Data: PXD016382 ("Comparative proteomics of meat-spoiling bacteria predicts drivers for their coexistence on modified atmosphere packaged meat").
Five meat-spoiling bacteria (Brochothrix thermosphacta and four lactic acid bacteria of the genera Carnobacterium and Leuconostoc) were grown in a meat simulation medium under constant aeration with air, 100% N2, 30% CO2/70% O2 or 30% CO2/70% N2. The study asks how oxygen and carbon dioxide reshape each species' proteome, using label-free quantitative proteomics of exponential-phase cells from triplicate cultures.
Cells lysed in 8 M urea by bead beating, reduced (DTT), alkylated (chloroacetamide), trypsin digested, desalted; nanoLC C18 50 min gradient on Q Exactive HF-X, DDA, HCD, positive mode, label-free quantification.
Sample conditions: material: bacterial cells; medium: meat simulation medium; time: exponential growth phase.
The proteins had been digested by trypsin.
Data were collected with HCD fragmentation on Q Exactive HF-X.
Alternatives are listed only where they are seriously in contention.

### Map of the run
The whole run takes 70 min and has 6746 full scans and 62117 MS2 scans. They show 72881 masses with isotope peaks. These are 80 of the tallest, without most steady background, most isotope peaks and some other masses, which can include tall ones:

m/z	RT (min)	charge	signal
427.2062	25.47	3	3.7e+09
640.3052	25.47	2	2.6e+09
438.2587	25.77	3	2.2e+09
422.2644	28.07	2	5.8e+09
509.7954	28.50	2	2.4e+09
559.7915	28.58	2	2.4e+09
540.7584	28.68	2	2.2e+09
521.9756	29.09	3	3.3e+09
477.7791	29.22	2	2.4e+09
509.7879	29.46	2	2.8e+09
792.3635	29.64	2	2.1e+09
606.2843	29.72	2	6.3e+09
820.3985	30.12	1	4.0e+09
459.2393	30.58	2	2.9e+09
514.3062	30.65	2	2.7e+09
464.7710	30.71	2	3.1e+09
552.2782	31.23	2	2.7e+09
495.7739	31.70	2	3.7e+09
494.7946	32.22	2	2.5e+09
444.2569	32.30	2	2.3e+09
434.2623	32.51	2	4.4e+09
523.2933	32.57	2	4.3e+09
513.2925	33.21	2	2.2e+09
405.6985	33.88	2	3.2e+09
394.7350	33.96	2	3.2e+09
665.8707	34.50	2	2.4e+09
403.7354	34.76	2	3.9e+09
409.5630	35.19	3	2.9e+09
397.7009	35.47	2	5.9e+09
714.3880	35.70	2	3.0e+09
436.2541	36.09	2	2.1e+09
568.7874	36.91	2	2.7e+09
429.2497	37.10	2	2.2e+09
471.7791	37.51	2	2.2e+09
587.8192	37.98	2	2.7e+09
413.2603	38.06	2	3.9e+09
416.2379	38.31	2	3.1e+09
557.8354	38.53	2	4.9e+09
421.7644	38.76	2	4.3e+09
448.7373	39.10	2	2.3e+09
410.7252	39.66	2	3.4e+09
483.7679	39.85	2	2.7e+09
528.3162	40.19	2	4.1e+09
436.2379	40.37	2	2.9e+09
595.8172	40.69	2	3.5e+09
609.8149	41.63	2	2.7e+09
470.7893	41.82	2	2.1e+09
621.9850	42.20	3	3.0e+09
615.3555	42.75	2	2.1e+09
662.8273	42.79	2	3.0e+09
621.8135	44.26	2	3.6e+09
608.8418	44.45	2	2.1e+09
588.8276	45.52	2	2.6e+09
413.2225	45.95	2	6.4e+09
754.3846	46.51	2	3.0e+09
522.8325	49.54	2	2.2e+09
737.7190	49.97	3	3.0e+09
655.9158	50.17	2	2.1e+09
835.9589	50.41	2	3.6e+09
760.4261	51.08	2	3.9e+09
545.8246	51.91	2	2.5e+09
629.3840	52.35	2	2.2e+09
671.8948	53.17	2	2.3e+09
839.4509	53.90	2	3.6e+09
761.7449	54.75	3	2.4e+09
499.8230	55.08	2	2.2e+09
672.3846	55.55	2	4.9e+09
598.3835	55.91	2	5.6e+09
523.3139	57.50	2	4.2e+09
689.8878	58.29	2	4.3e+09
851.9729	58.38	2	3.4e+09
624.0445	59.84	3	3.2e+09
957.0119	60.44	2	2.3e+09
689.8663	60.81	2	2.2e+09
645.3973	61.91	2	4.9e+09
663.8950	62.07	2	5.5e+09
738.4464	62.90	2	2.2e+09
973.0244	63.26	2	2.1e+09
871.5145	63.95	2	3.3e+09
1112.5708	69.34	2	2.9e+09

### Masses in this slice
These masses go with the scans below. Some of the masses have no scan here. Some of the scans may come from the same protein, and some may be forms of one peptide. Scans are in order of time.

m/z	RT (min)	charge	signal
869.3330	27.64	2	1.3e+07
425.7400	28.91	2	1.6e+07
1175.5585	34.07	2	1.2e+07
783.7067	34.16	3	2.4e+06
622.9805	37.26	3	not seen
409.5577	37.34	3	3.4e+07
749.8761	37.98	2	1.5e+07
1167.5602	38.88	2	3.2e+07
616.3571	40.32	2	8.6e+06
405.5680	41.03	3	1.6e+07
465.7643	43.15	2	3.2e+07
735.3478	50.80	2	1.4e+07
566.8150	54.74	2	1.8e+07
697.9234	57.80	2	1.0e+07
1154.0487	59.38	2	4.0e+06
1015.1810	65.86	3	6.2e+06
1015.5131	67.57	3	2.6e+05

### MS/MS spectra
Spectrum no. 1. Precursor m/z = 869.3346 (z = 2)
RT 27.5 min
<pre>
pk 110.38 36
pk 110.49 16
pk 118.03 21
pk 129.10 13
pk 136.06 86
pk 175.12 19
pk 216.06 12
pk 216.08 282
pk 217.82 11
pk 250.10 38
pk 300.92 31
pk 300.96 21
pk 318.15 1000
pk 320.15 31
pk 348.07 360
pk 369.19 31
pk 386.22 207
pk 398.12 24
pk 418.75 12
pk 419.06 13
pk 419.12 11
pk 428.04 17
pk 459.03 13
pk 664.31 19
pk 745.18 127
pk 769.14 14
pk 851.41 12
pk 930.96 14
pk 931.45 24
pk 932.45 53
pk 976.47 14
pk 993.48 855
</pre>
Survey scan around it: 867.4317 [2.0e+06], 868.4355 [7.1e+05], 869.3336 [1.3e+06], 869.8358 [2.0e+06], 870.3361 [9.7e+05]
Peptide candidates: no confident match

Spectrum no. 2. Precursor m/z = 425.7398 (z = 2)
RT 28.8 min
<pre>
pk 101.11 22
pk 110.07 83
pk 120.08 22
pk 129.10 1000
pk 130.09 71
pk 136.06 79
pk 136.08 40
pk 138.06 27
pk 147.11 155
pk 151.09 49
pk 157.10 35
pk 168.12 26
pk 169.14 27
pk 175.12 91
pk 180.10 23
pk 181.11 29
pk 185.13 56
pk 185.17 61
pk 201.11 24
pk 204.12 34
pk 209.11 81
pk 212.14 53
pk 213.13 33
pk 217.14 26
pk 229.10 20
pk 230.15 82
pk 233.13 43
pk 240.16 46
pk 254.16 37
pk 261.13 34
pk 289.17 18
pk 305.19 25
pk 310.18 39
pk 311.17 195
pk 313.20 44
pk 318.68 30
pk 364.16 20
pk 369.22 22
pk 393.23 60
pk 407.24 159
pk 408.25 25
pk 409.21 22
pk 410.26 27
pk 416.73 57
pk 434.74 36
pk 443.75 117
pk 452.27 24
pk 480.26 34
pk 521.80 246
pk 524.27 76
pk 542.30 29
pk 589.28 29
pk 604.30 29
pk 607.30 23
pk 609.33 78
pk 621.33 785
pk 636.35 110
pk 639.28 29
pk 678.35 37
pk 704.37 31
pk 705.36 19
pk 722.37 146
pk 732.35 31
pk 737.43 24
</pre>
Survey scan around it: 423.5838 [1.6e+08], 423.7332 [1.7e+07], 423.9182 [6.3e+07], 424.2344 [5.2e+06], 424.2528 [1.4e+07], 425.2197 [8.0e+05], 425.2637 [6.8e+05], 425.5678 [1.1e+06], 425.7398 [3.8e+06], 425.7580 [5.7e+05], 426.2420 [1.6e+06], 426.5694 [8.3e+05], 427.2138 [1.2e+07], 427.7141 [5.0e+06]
Peptide candidates:
1. KTPMFAR	0.99
Peak assignments:
101.11: a1
120.08: imm F
175.12: y1
212.14: b2-H2O
213.13: b2-NH3
230.15: b2
310.18: b3-NH3
311.17: y5^2
393.23: y3
416.73: precursor-H2O^2
524.27: y4
604.30: y5-NH3
621.33: y5
704.37: y6-H2O
722.37: y6

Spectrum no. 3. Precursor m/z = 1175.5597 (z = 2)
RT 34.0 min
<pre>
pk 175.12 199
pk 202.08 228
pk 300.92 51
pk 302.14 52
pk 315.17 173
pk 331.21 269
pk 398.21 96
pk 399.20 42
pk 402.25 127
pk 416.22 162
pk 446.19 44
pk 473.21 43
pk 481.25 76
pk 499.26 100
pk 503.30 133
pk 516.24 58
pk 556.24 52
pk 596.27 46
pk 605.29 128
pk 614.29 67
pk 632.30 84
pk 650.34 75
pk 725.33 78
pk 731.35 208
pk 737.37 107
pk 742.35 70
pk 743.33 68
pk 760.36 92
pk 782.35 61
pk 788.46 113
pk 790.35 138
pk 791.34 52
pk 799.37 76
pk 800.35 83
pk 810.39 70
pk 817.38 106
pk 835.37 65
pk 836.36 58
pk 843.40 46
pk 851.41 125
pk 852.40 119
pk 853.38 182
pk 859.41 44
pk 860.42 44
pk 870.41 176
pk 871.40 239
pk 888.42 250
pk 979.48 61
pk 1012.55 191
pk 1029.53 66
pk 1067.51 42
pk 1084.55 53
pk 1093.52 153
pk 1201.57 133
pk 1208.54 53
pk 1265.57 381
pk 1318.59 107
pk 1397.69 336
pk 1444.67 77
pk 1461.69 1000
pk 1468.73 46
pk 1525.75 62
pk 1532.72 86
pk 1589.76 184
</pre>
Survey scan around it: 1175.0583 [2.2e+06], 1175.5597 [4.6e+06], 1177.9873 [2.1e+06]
Peptide candidates:
1. SNLTTDQGAPVGDNQNSM[Oxidation]TAGVR as its M+1 isotope	0.99
Peak assignments:
175.12: y1
202.08: b2
315.17: b3
331.21: y3
398.21: b4-H2O
399.20: b4-NH3
402.25: y4
416.22: b4
446.19: int(TTDQ)
499.26: b5-H2O
503.30: y5
614.29: b6-H2O
632.30: b6
650.34: y6
731.35: y14^2
737.37: y7
742.35: b7-H2O
743.33: b7-NH3
760.36: b7
799.37: b8-H2O
800.35: b8-NH3
817.38: b8
851.41: y8
859.41: y17^2
860.42: a9
870.41: b9-H2O
871.40: b9-NH3
888.42: b9
979.48: y9
1029.53: y10-CH4SO
1067.51: b11-NH3
1084.55: b11
1093.52: y10
1201.57: y12-CH4SO
1208.54: y11
1265.57: y12
1397.69: y14-CH4SO
1444.67: y14-NH3
1461.69: y14
1468.73: y15-CH4SO
1525.75: y16-CH4SO
1532.72: y15
1589.76: y16

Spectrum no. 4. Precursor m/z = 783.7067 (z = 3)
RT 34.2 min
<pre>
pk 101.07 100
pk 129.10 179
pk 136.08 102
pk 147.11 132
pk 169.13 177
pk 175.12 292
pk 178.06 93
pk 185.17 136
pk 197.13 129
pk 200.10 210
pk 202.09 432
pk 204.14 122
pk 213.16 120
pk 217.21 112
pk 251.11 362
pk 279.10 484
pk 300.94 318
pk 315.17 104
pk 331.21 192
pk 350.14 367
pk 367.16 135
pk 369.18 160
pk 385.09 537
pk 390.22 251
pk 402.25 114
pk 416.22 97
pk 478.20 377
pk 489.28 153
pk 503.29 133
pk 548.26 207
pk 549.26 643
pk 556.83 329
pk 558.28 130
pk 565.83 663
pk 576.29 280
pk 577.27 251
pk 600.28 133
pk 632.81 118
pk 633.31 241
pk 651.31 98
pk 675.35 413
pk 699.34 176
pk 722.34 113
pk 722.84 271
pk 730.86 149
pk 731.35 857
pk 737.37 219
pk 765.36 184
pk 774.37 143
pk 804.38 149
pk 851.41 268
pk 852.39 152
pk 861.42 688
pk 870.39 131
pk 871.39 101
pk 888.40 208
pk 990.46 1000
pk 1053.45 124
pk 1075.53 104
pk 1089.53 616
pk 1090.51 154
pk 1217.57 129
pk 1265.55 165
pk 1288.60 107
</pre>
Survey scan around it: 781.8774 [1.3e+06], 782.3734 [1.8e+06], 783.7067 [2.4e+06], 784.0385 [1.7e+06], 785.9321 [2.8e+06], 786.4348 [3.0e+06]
Peptide candidates:
1. SNLTTDQGAPVGDNQNSM[Oxidation]TAGVR	0.99
Peak assignments:
101.07: imm Q
175.12: y1
202.09: b2
315.17: b3
331.21: y3
369.18: y7^2
402.25: y4
416.22: b4
503.29: y5
633.31: y6-NH3
699.34: y14-CH4SO^2
722.34: y14-H2O^2
722.84: y14-NH3^2
731.35: y14^2
737.37: y7
851.41: y8
870.39: b9-H2O
871.39: b9-NH3
888.40: b9
1265.55: y12

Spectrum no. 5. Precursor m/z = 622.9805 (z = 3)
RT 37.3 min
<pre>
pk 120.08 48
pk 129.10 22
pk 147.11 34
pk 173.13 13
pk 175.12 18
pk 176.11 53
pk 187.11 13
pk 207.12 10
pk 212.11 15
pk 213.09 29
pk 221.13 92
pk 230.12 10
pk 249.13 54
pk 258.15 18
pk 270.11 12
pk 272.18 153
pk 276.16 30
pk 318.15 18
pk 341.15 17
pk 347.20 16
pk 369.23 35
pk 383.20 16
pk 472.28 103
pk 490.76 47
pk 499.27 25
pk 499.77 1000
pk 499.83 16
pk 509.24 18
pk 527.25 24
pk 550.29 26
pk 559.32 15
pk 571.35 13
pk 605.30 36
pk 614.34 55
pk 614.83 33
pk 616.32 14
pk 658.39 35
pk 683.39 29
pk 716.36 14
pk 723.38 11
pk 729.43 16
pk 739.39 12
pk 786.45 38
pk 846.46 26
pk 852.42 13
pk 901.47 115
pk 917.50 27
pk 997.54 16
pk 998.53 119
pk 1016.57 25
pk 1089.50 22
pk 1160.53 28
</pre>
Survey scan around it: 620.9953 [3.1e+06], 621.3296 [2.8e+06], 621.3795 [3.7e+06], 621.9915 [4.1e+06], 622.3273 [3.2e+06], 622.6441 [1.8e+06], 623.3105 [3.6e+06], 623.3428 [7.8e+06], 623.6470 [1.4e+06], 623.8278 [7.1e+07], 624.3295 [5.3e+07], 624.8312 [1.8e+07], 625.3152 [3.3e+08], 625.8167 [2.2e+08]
Peptide candidates:
1. FSTVAGESGSADTLRDPR as its M+1 isotope	0.50
Peak assignments:
120.08: imm F
175.12: y1
207.12: a2
272.18: y2
318.15: b3-H2O
716.36: y14^2

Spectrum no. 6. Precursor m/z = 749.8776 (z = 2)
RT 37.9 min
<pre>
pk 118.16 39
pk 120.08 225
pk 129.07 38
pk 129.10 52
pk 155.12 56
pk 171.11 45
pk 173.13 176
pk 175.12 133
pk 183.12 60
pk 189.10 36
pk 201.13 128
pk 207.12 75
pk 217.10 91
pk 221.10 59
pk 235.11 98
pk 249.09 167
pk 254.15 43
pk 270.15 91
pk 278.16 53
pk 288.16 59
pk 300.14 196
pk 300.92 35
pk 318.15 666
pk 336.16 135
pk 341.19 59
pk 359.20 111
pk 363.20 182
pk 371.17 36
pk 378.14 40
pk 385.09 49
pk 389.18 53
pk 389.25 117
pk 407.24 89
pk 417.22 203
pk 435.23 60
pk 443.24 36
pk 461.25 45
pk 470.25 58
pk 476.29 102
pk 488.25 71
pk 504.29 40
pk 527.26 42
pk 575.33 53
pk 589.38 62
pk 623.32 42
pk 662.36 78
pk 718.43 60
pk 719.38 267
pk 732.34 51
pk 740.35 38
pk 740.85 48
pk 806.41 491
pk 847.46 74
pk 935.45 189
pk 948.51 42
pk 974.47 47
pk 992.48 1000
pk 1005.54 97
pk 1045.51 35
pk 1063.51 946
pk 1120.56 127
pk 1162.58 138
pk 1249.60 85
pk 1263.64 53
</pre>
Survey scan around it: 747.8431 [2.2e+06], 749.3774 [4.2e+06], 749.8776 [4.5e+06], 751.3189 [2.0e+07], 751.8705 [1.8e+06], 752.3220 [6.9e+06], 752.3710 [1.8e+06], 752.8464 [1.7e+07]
Peptide candidates:
1. FSTVAGESGSADTLR as its M+1 isotope	0.99
Peak assignments:
120.08: imm F
129.07: int(AG)
171.11: int(VA)
173.13: int(TV-CO)
175.12: y1
183.12: int(TV-H2O)
201.13: int(TV)
207.12: a2
217.10: b2-H2O
235.11: b2
270.15: int(STV-H2O)
288.16: int(STV)
318.15: b3-H2O
336.16: b3
359.20: int(STVA)
389.25: y3
417.22: b4-H2O
435.23: b4
488.25: b5-H2O
504.29: y4
623.32: y13-H2O^2
662.36: y6
719.38: y7
740.85: precursor-NH3^2
806.41: y8
935.45: y9
974.47: y10-H2O
992.48: y10
1045.51: y11-H2O
1063.51: y11
1162.58: y12
1263.64: y13

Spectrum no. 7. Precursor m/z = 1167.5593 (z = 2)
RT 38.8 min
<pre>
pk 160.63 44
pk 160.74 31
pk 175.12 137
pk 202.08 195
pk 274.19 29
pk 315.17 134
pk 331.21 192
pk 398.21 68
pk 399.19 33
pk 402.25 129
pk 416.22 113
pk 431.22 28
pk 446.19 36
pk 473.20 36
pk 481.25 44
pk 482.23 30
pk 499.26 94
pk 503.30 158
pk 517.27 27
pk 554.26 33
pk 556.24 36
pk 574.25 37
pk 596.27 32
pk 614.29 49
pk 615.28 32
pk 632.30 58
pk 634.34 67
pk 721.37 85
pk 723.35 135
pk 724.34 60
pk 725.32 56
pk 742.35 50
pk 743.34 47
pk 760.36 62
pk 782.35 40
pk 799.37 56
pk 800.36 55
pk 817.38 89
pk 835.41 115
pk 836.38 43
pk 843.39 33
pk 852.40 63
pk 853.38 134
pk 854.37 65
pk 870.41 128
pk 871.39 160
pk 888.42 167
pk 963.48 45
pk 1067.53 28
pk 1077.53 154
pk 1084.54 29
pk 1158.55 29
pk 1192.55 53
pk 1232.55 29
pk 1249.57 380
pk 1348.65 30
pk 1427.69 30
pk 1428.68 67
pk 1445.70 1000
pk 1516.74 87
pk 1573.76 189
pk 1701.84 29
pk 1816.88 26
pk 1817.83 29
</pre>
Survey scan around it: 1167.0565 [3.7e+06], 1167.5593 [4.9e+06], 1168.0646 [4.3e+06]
Peptide candidates:
1. SNLTTDQGAPVGDNQNSMTAGVR as its M+1 isotope	0.99
Peak assignments:
175.12: y1
202.08: b2
274.19: y2
315.17: b3
331.21: y3
398.21: b4-H2O
399.19: b4-NH3
402.25: y4
416.22: b4
431.22: int(LTTD)
446.19: int(TTDQ)
499.26: b5-H2O
503.30: y5
517.27: b5
614.29: b6-H2O
632.30: b6
634.34: y6
721.37: y7
723.35: y14^2
742.35: b7-H2O
743.34: b7-NH3
760.36: b7
799.37: b8-H2O
800.36: b8-NH3
817.38: b8
870.41: b9-H2O
871.39: b9-NH3
888.42: b9
963.48: y9
1077.53: y10
1084.54: b11
1158.55: precursor-NH3^2
1192.55: y11
1232.55: y12-NH3
1249.57: y12
1348.65: y13
1427.69: y14-H2O
1428.68: y14-NH3
1445.70: y14
1516.74: y15
1573.76: y16

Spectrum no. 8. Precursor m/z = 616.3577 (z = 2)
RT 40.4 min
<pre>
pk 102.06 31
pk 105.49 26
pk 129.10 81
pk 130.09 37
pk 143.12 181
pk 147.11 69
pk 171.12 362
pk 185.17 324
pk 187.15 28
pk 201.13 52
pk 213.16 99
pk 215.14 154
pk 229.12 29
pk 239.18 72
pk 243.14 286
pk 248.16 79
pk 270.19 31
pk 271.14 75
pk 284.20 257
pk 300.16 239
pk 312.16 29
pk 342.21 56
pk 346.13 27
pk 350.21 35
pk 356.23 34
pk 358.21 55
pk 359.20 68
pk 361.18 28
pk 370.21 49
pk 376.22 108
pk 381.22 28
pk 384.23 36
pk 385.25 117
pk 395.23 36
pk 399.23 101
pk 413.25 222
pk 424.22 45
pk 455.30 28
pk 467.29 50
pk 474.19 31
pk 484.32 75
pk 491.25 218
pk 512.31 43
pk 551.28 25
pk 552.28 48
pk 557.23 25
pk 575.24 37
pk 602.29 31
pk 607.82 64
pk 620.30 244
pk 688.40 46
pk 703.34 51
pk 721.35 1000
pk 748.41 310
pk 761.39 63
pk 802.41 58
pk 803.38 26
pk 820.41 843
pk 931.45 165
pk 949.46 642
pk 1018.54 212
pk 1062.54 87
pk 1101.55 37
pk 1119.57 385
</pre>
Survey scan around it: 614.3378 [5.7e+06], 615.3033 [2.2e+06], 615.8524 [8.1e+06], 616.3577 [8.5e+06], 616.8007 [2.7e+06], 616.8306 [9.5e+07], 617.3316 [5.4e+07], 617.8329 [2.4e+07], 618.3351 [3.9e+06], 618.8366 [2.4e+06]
Peptide candidates:
1. VIGGGVPVGAYGGK as its M+1 isotope	0.85
Peak assignments:
129.10: y1-H2O
130.09: y1-NH3
147.11: y1
185.17: a2
213.16: b2
270.19: b3
356.23: a5
384.23: b5
424.22: y4
552.28: y6
748.41: y8
1018.54: y12

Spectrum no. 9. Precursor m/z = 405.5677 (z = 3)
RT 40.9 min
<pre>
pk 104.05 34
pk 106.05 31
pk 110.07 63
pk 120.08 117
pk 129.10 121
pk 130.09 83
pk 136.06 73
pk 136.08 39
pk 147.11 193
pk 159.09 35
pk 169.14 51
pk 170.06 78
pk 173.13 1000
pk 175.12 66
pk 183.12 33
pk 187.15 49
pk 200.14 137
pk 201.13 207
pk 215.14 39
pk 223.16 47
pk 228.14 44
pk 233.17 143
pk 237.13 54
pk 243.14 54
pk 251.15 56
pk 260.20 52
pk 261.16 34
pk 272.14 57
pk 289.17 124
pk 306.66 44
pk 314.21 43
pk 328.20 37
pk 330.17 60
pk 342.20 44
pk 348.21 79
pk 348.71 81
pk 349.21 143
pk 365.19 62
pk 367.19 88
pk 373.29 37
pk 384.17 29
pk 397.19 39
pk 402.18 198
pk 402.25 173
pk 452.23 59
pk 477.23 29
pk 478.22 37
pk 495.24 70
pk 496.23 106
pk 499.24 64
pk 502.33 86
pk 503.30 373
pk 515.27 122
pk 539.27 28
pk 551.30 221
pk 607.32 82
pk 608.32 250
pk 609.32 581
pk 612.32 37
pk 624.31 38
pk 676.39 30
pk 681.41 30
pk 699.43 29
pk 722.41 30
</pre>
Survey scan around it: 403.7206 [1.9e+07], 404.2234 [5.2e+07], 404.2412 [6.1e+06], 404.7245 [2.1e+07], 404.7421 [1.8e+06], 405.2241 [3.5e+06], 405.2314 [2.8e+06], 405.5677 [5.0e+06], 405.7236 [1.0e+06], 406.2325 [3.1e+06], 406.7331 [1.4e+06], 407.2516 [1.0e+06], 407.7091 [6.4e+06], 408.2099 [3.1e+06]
Peptide candidates:
1. TYHIPVTINR as its M+1 isotope	0.99
Peak assignments:
110.07: imm H
136.08: imm Y
175.12: y1
237.13: a2
272.14: y2-NH3
289.17: y2
306.66: b5^2
348.21: int(HIP)
384.17: b3-H2O
402.18: b3
402.25: y3
503.30: y4
515.27: b4
612.32: b5
681.41: y6-H2O
699.43: y6

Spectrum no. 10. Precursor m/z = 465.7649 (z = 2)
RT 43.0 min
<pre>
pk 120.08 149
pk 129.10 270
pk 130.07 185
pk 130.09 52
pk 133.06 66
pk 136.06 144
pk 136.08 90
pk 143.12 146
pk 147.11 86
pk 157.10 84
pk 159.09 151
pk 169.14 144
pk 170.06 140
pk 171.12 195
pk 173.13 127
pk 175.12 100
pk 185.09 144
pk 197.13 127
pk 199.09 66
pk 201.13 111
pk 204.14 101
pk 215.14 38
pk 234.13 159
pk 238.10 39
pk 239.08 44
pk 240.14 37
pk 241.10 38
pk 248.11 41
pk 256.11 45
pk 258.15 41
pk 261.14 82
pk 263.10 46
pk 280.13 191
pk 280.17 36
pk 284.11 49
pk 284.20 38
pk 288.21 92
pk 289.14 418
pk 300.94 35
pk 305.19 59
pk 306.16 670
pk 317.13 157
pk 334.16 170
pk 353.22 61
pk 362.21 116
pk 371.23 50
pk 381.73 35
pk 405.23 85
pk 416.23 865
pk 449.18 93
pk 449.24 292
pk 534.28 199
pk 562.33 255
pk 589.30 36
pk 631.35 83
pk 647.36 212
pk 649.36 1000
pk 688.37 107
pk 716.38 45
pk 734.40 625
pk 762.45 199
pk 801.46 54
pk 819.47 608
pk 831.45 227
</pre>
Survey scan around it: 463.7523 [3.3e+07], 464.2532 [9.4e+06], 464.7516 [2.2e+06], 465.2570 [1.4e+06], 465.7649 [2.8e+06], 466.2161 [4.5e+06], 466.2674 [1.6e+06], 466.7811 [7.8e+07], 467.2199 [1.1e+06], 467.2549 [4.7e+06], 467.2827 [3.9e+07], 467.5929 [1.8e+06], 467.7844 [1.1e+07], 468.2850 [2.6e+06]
Peptide candidates:
1. VPSIEMVR	0.99
Peak assignments:
169.14: a2
175.12: y1
197.13: b2
405.23: y3
416.23: y7^2
534.28: y4
647.36: y5
716.38: y6-H2O
734.40: y6
831.45: y7

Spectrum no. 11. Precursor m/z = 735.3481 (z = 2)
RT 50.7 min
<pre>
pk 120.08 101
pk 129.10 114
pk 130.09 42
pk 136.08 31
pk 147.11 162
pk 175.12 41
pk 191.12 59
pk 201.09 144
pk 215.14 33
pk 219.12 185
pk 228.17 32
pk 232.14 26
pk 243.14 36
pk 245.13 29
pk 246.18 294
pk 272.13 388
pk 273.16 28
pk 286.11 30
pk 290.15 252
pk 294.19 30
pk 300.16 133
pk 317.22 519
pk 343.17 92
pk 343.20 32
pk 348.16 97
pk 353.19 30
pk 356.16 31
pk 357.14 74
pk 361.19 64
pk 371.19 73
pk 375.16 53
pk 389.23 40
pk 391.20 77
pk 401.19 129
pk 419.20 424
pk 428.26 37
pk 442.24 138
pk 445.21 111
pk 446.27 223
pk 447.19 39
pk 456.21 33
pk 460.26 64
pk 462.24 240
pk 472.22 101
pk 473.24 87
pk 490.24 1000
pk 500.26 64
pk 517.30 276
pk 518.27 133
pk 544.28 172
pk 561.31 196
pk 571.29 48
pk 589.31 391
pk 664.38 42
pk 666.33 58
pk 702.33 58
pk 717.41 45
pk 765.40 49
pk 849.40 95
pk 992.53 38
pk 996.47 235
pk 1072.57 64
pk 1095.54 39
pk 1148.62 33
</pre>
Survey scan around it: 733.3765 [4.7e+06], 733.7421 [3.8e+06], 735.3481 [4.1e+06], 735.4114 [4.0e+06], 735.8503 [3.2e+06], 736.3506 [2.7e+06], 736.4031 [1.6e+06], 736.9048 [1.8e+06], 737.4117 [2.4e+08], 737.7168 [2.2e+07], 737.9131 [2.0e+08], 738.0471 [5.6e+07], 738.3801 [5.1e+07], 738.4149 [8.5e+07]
Peptide candidates:
1. ASDTVFFSNYYR	0.90
Peak assignments:
120.08: imm F
136.08: imm Y
175.12: y1
357.14: b4-H2O
375.16: b4
456.21: b5-H2O
702.33: y5
849.40: y6
996.47: y7
1095.54: y8

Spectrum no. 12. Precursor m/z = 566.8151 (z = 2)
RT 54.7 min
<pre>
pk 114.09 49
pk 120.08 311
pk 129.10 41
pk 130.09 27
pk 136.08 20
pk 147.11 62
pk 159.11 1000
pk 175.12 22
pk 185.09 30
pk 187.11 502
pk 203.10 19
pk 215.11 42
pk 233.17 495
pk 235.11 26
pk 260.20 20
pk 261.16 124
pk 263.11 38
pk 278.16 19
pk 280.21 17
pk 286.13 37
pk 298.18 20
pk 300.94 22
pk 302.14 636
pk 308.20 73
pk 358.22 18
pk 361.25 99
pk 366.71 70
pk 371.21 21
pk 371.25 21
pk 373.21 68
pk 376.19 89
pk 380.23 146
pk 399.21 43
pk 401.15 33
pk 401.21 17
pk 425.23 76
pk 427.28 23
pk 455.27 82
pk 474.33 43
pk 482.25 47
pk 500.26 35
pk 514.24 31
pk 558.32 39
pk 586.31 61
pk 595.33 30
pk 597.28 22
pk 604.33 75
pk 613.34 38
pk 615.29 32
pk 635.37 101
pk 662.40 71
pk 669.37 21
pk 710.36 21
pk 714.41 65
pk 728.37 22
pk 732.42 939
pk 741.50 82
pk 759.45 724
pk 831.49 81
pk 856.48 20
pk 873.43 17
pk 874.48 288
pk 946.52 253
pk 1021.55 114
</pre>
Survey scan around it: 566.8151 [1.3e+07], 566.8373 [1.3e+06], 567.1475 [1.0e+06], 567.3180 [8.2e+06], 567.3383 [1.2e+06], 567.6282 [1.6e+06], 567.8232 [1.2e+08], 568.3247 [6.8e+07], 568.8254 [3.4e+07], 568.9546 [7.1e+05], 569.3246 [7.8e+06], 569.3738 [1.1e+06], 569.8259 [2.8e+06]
Peptide candidates:
1. SVDVPPIFMK	0.99
Peak assignments:
120.08: imm F
129.10: y1-H2O
130.09: y1-NH3
147.11: y1
159.11: a2
187.11: b2
215.11: int(VD)
233.17: int(IF-CO)
261.16: int(IF)
278.16: y2
302.14: b3
308.20: int(PPI)
358.22: int(PIF)
366.71: y6^2
373.21: a4
401.21: b4
425.23: y3
455.27: int(PPIF)
586.31: int(PPIFM)
635.37: y5
732.42: y6
831.49: y7
946.52: y8

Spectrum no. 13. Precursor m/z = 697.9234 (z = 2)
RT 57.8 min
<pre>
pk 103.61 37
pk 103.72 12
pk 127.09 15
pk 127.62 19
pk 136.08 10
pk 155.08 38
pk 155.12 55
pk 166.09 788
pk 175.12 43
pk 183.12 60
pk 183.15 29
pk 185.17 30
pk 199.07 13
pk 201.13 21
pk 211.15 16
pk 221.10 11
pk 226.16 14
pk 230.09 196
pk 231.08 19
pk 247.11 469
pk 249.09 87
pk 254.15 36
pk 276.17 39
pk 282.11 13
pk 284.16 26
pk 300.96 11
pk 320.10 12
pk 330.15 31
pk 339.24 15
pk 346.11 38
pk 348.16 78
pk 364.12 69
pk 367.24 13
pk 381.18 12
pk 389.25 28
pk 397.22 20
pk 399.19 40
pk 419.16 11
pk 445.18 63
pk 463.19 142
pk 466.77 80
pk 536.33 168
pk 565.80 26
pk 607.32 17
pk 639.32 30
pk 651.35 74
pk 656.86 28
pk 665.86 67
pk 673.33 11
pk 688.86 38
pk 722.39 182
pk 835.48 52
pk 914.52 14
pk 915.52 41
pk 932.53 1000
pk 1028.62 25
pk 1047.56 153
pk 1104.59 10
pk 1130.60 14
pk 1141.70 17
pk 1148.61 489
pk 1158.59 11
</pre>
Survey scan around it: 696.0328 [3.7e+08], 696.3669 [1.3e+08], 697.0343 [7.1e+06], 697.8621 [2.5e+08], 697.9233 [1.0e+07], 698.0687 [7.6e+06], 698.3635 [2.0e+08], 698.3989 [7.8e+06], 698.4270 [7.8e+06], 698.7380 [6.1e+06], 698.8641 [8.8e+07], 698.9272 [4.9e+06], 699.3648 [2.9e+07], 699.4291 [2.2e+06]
Peptide candidates:
1. GPVLIQDVALLEK	0.90
Peak assignments:
127.09: a2
155.08: b2
226.16: a3
254.15: b3
339.24: a4
367.24: b4
915.52: y8
1028.62: y9
1141.70: y10
Apparently also in the isolation window: VM[Oxidation]TDPIADFLTR/2 at m/z 697.87, with y1 175.12, b2 247.11, y2 276.17, b3 348.16, y3 389.25, b4 463.19, y4 536.33, y5 651.35, b6 673.33, y6 722.39, y7 835.48, y8 932.53, y9 1047.56, y10 1148.61

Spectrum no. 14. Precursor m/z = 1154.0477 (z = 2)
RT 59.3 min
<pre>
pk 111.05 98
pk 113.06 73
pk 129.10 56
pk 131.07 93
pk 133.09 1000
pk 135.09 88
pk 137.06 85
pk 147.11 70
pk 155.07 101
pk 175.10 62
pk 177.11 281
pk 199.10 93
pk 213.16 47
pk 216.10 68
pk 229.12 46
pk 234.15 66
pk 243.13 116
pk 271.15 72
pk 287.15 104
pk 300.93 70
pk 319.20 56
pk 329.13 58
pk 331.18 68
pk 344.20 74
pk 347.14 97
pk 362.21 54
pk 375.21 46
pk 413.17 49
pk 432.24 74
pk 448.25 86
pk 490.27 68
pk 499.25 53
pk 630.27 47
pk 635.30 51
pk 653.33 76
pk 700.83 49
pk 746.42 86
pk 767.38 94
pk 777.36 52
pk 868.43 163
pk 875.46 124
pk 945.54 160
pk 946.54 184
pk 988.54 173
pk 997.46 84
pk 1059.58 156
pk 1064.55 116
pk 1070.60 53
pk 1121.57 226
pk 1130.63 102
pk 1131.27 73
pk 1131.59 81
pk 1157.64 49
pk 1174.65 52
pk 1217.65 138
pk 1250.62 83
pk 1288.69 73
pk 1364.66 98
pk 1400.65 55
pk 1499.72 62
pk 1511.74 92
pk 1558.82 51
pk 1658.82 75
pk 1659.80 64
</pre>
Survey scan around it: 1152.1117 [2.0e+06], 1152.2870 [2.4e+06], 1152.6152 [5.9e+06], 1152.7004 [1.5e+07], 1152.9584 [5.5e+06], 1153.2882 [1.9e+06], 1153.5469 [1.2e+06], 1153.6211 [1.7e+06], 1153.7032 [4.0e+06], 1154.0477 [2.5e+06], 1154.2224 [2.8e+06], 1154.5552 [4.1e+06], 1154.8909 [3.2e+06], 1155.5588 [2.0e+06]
Peptide candidates:
1. AGSMIGMFFNEGPVTNYQQSK as its M+1 isotope	0.99
Peak assignments:
129.10: y1-H2O
147.11: y1
216.10: b3
234.15: y2
329.13: b4-H2O
344.20: y3-H2O
347.14: b4
362.21: y3
490.27: y4
653.33: y5
767.38: y6
777.36: b8-H2O
868.43: y7
1064.55: y9
1121.57: y10
1250.62: y11
1364.66: y12
1511.74: y13
1658.82: y14

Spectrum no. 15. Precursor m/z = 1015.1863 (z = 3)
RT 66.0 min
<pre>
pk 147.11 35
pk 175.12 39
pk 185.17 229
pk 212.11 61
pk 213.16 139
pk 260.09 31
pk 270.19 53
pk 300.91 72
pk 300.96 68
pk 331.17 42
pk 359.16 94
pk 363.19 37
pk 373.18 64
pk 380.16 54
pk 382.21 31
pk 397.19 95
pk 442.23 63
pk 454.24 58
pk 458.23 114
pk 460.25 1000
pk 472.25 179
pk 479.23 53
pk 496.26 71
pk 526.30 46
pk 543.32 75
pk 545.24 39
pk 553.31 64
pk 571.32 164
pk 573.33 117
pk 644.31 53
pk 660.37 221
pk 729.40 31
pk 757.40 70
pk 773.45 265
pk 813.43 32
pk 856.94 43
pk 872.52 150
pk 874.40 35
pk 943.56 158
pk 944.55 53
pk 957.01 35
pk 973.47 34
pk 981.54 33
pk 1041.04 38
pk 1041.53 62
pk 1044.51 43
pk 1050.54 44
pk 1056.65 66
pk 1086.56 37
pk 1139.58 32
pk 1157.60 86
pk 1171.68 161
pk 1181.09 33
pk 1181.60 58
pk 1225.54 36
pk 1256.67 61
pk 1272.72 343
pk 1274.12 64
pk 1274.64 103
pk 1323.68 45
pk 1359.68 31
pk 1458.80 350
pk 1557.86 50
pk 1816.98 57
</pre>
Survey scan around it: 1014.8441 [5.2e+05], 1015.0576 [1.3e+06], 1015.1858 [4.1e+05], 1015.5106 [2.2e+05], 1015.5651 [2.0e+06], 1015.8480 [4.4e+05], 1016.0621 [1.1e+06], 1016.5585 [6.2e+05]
Peptide candidates:
1. NPNAVWDFWSLSPEALHQVTILM[Oxidation]SDR as its M+1 isotope	0.85
Peak assignments:
175.12: y1
212.11: b2
380.16: b4-NH3
397.19: b4
479.23: b5-NH3
496.26: b5
813.43: y14^2
856.94: y15^2
957.01: y17^2
1041.04: y18-H2O^2
1041.53: y18-NH3^2
1181.09: y20^2
1181.60: y20^2 iso1

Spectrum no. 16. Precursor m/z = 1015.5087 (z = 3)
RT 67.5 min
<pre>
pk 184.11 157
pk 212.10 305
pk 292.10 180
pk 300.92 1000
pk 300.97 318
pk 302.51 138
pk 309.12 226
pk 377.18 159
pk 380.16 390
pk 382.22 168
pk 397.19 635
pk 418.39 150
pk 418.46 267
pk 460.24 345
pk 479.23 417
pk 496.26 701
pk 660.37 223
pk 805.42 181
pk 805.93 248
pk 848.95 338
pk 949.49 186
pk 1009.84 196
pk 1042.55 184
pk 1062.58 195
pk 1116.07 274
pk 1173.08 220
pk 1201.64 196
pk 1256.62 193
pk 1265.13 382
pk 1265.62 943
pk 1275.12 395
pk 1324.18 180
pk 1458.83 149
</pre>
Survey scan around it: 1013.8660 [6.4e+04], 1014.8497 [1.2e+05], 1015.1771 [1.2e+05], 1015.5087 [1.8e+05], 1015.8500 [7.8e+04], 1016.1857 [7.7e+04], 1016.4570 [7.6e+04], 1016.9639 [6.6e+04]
Peptide candidates: unknown

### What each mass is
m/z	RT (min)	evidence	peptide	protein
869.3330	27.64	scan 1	no label	-
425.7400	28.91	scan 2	KTPMFAR	Catalase (A0A7Z8G4P5)
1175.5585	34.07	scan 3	SNLTTDQGAPVGDNQNSM[Oxidation]TAGVR as its M+1 isotope	Catalase (A0A7Z8G4P5)
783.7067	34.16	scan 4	SNLTTDQGAPVGDNQNSM[Oxidation]TAGVR	Catalase (A0A7Z8G4P5)
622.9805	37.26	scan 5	FSTVAGESGSADTLRDPR as its M+1 isotope (uncertain)	Catalase (A0A7Z8G4P5), if the peptide is right
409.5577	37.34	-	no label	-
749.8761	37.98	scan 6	FSTVAGESGSADTLR as its M+1 isotope	Catalase (A0A7Z8G4P5)
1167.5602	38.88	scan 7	SNLTTDQGAPVGDNQNSMTAGVR as its M+1 isotope	Catalase (A0A7Z8G4P5)
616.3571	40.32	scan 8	VIGGGVPVGAYGGK as its M+1 isotope	hemL
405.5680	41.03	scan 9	TYHIPVTINR as its M+1 isotope	hemL
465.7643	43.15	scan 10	VPSIEMVR	hemL
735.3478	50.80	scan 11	ASDTVFFSNYYR	hemL
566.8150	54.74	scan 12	SVDVPPIFMK	hemL
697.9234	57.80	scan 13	GPVLIQDVALLEK	Catalase (A0A7Z8G4P5)
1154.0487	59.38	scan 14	AGSMIGMFFNEGPVTNYQQSK as its M+1 isotope	hemL
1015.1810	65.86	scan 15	NPNAVWDFWSLSPEALHQVTILM[Oxidation]SDR as its M+1 isotope	Catalase (A0A7Z8G4P5)
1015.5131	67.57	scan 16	no label	-

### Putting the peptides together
- Scans 2, 3, 4, 6, 7, 13 and 15: 5 peptides of Catalase (CKN69_04550, A0A7Z8G4P5). These scans cover residues 10-45, 91-112 and 163-188 of its 485 residues. Scan 5 may belong here too.
- Scans 8, 9, 10, 11, 12 and 14: 6 peptides of Glutamate-1-semialdehyde 2,1-aminomutase (hemL, A0A7Z8CYI1). These scans cover residues 31-40, 106-113, 269-282 and 343-385 of its 431 residues.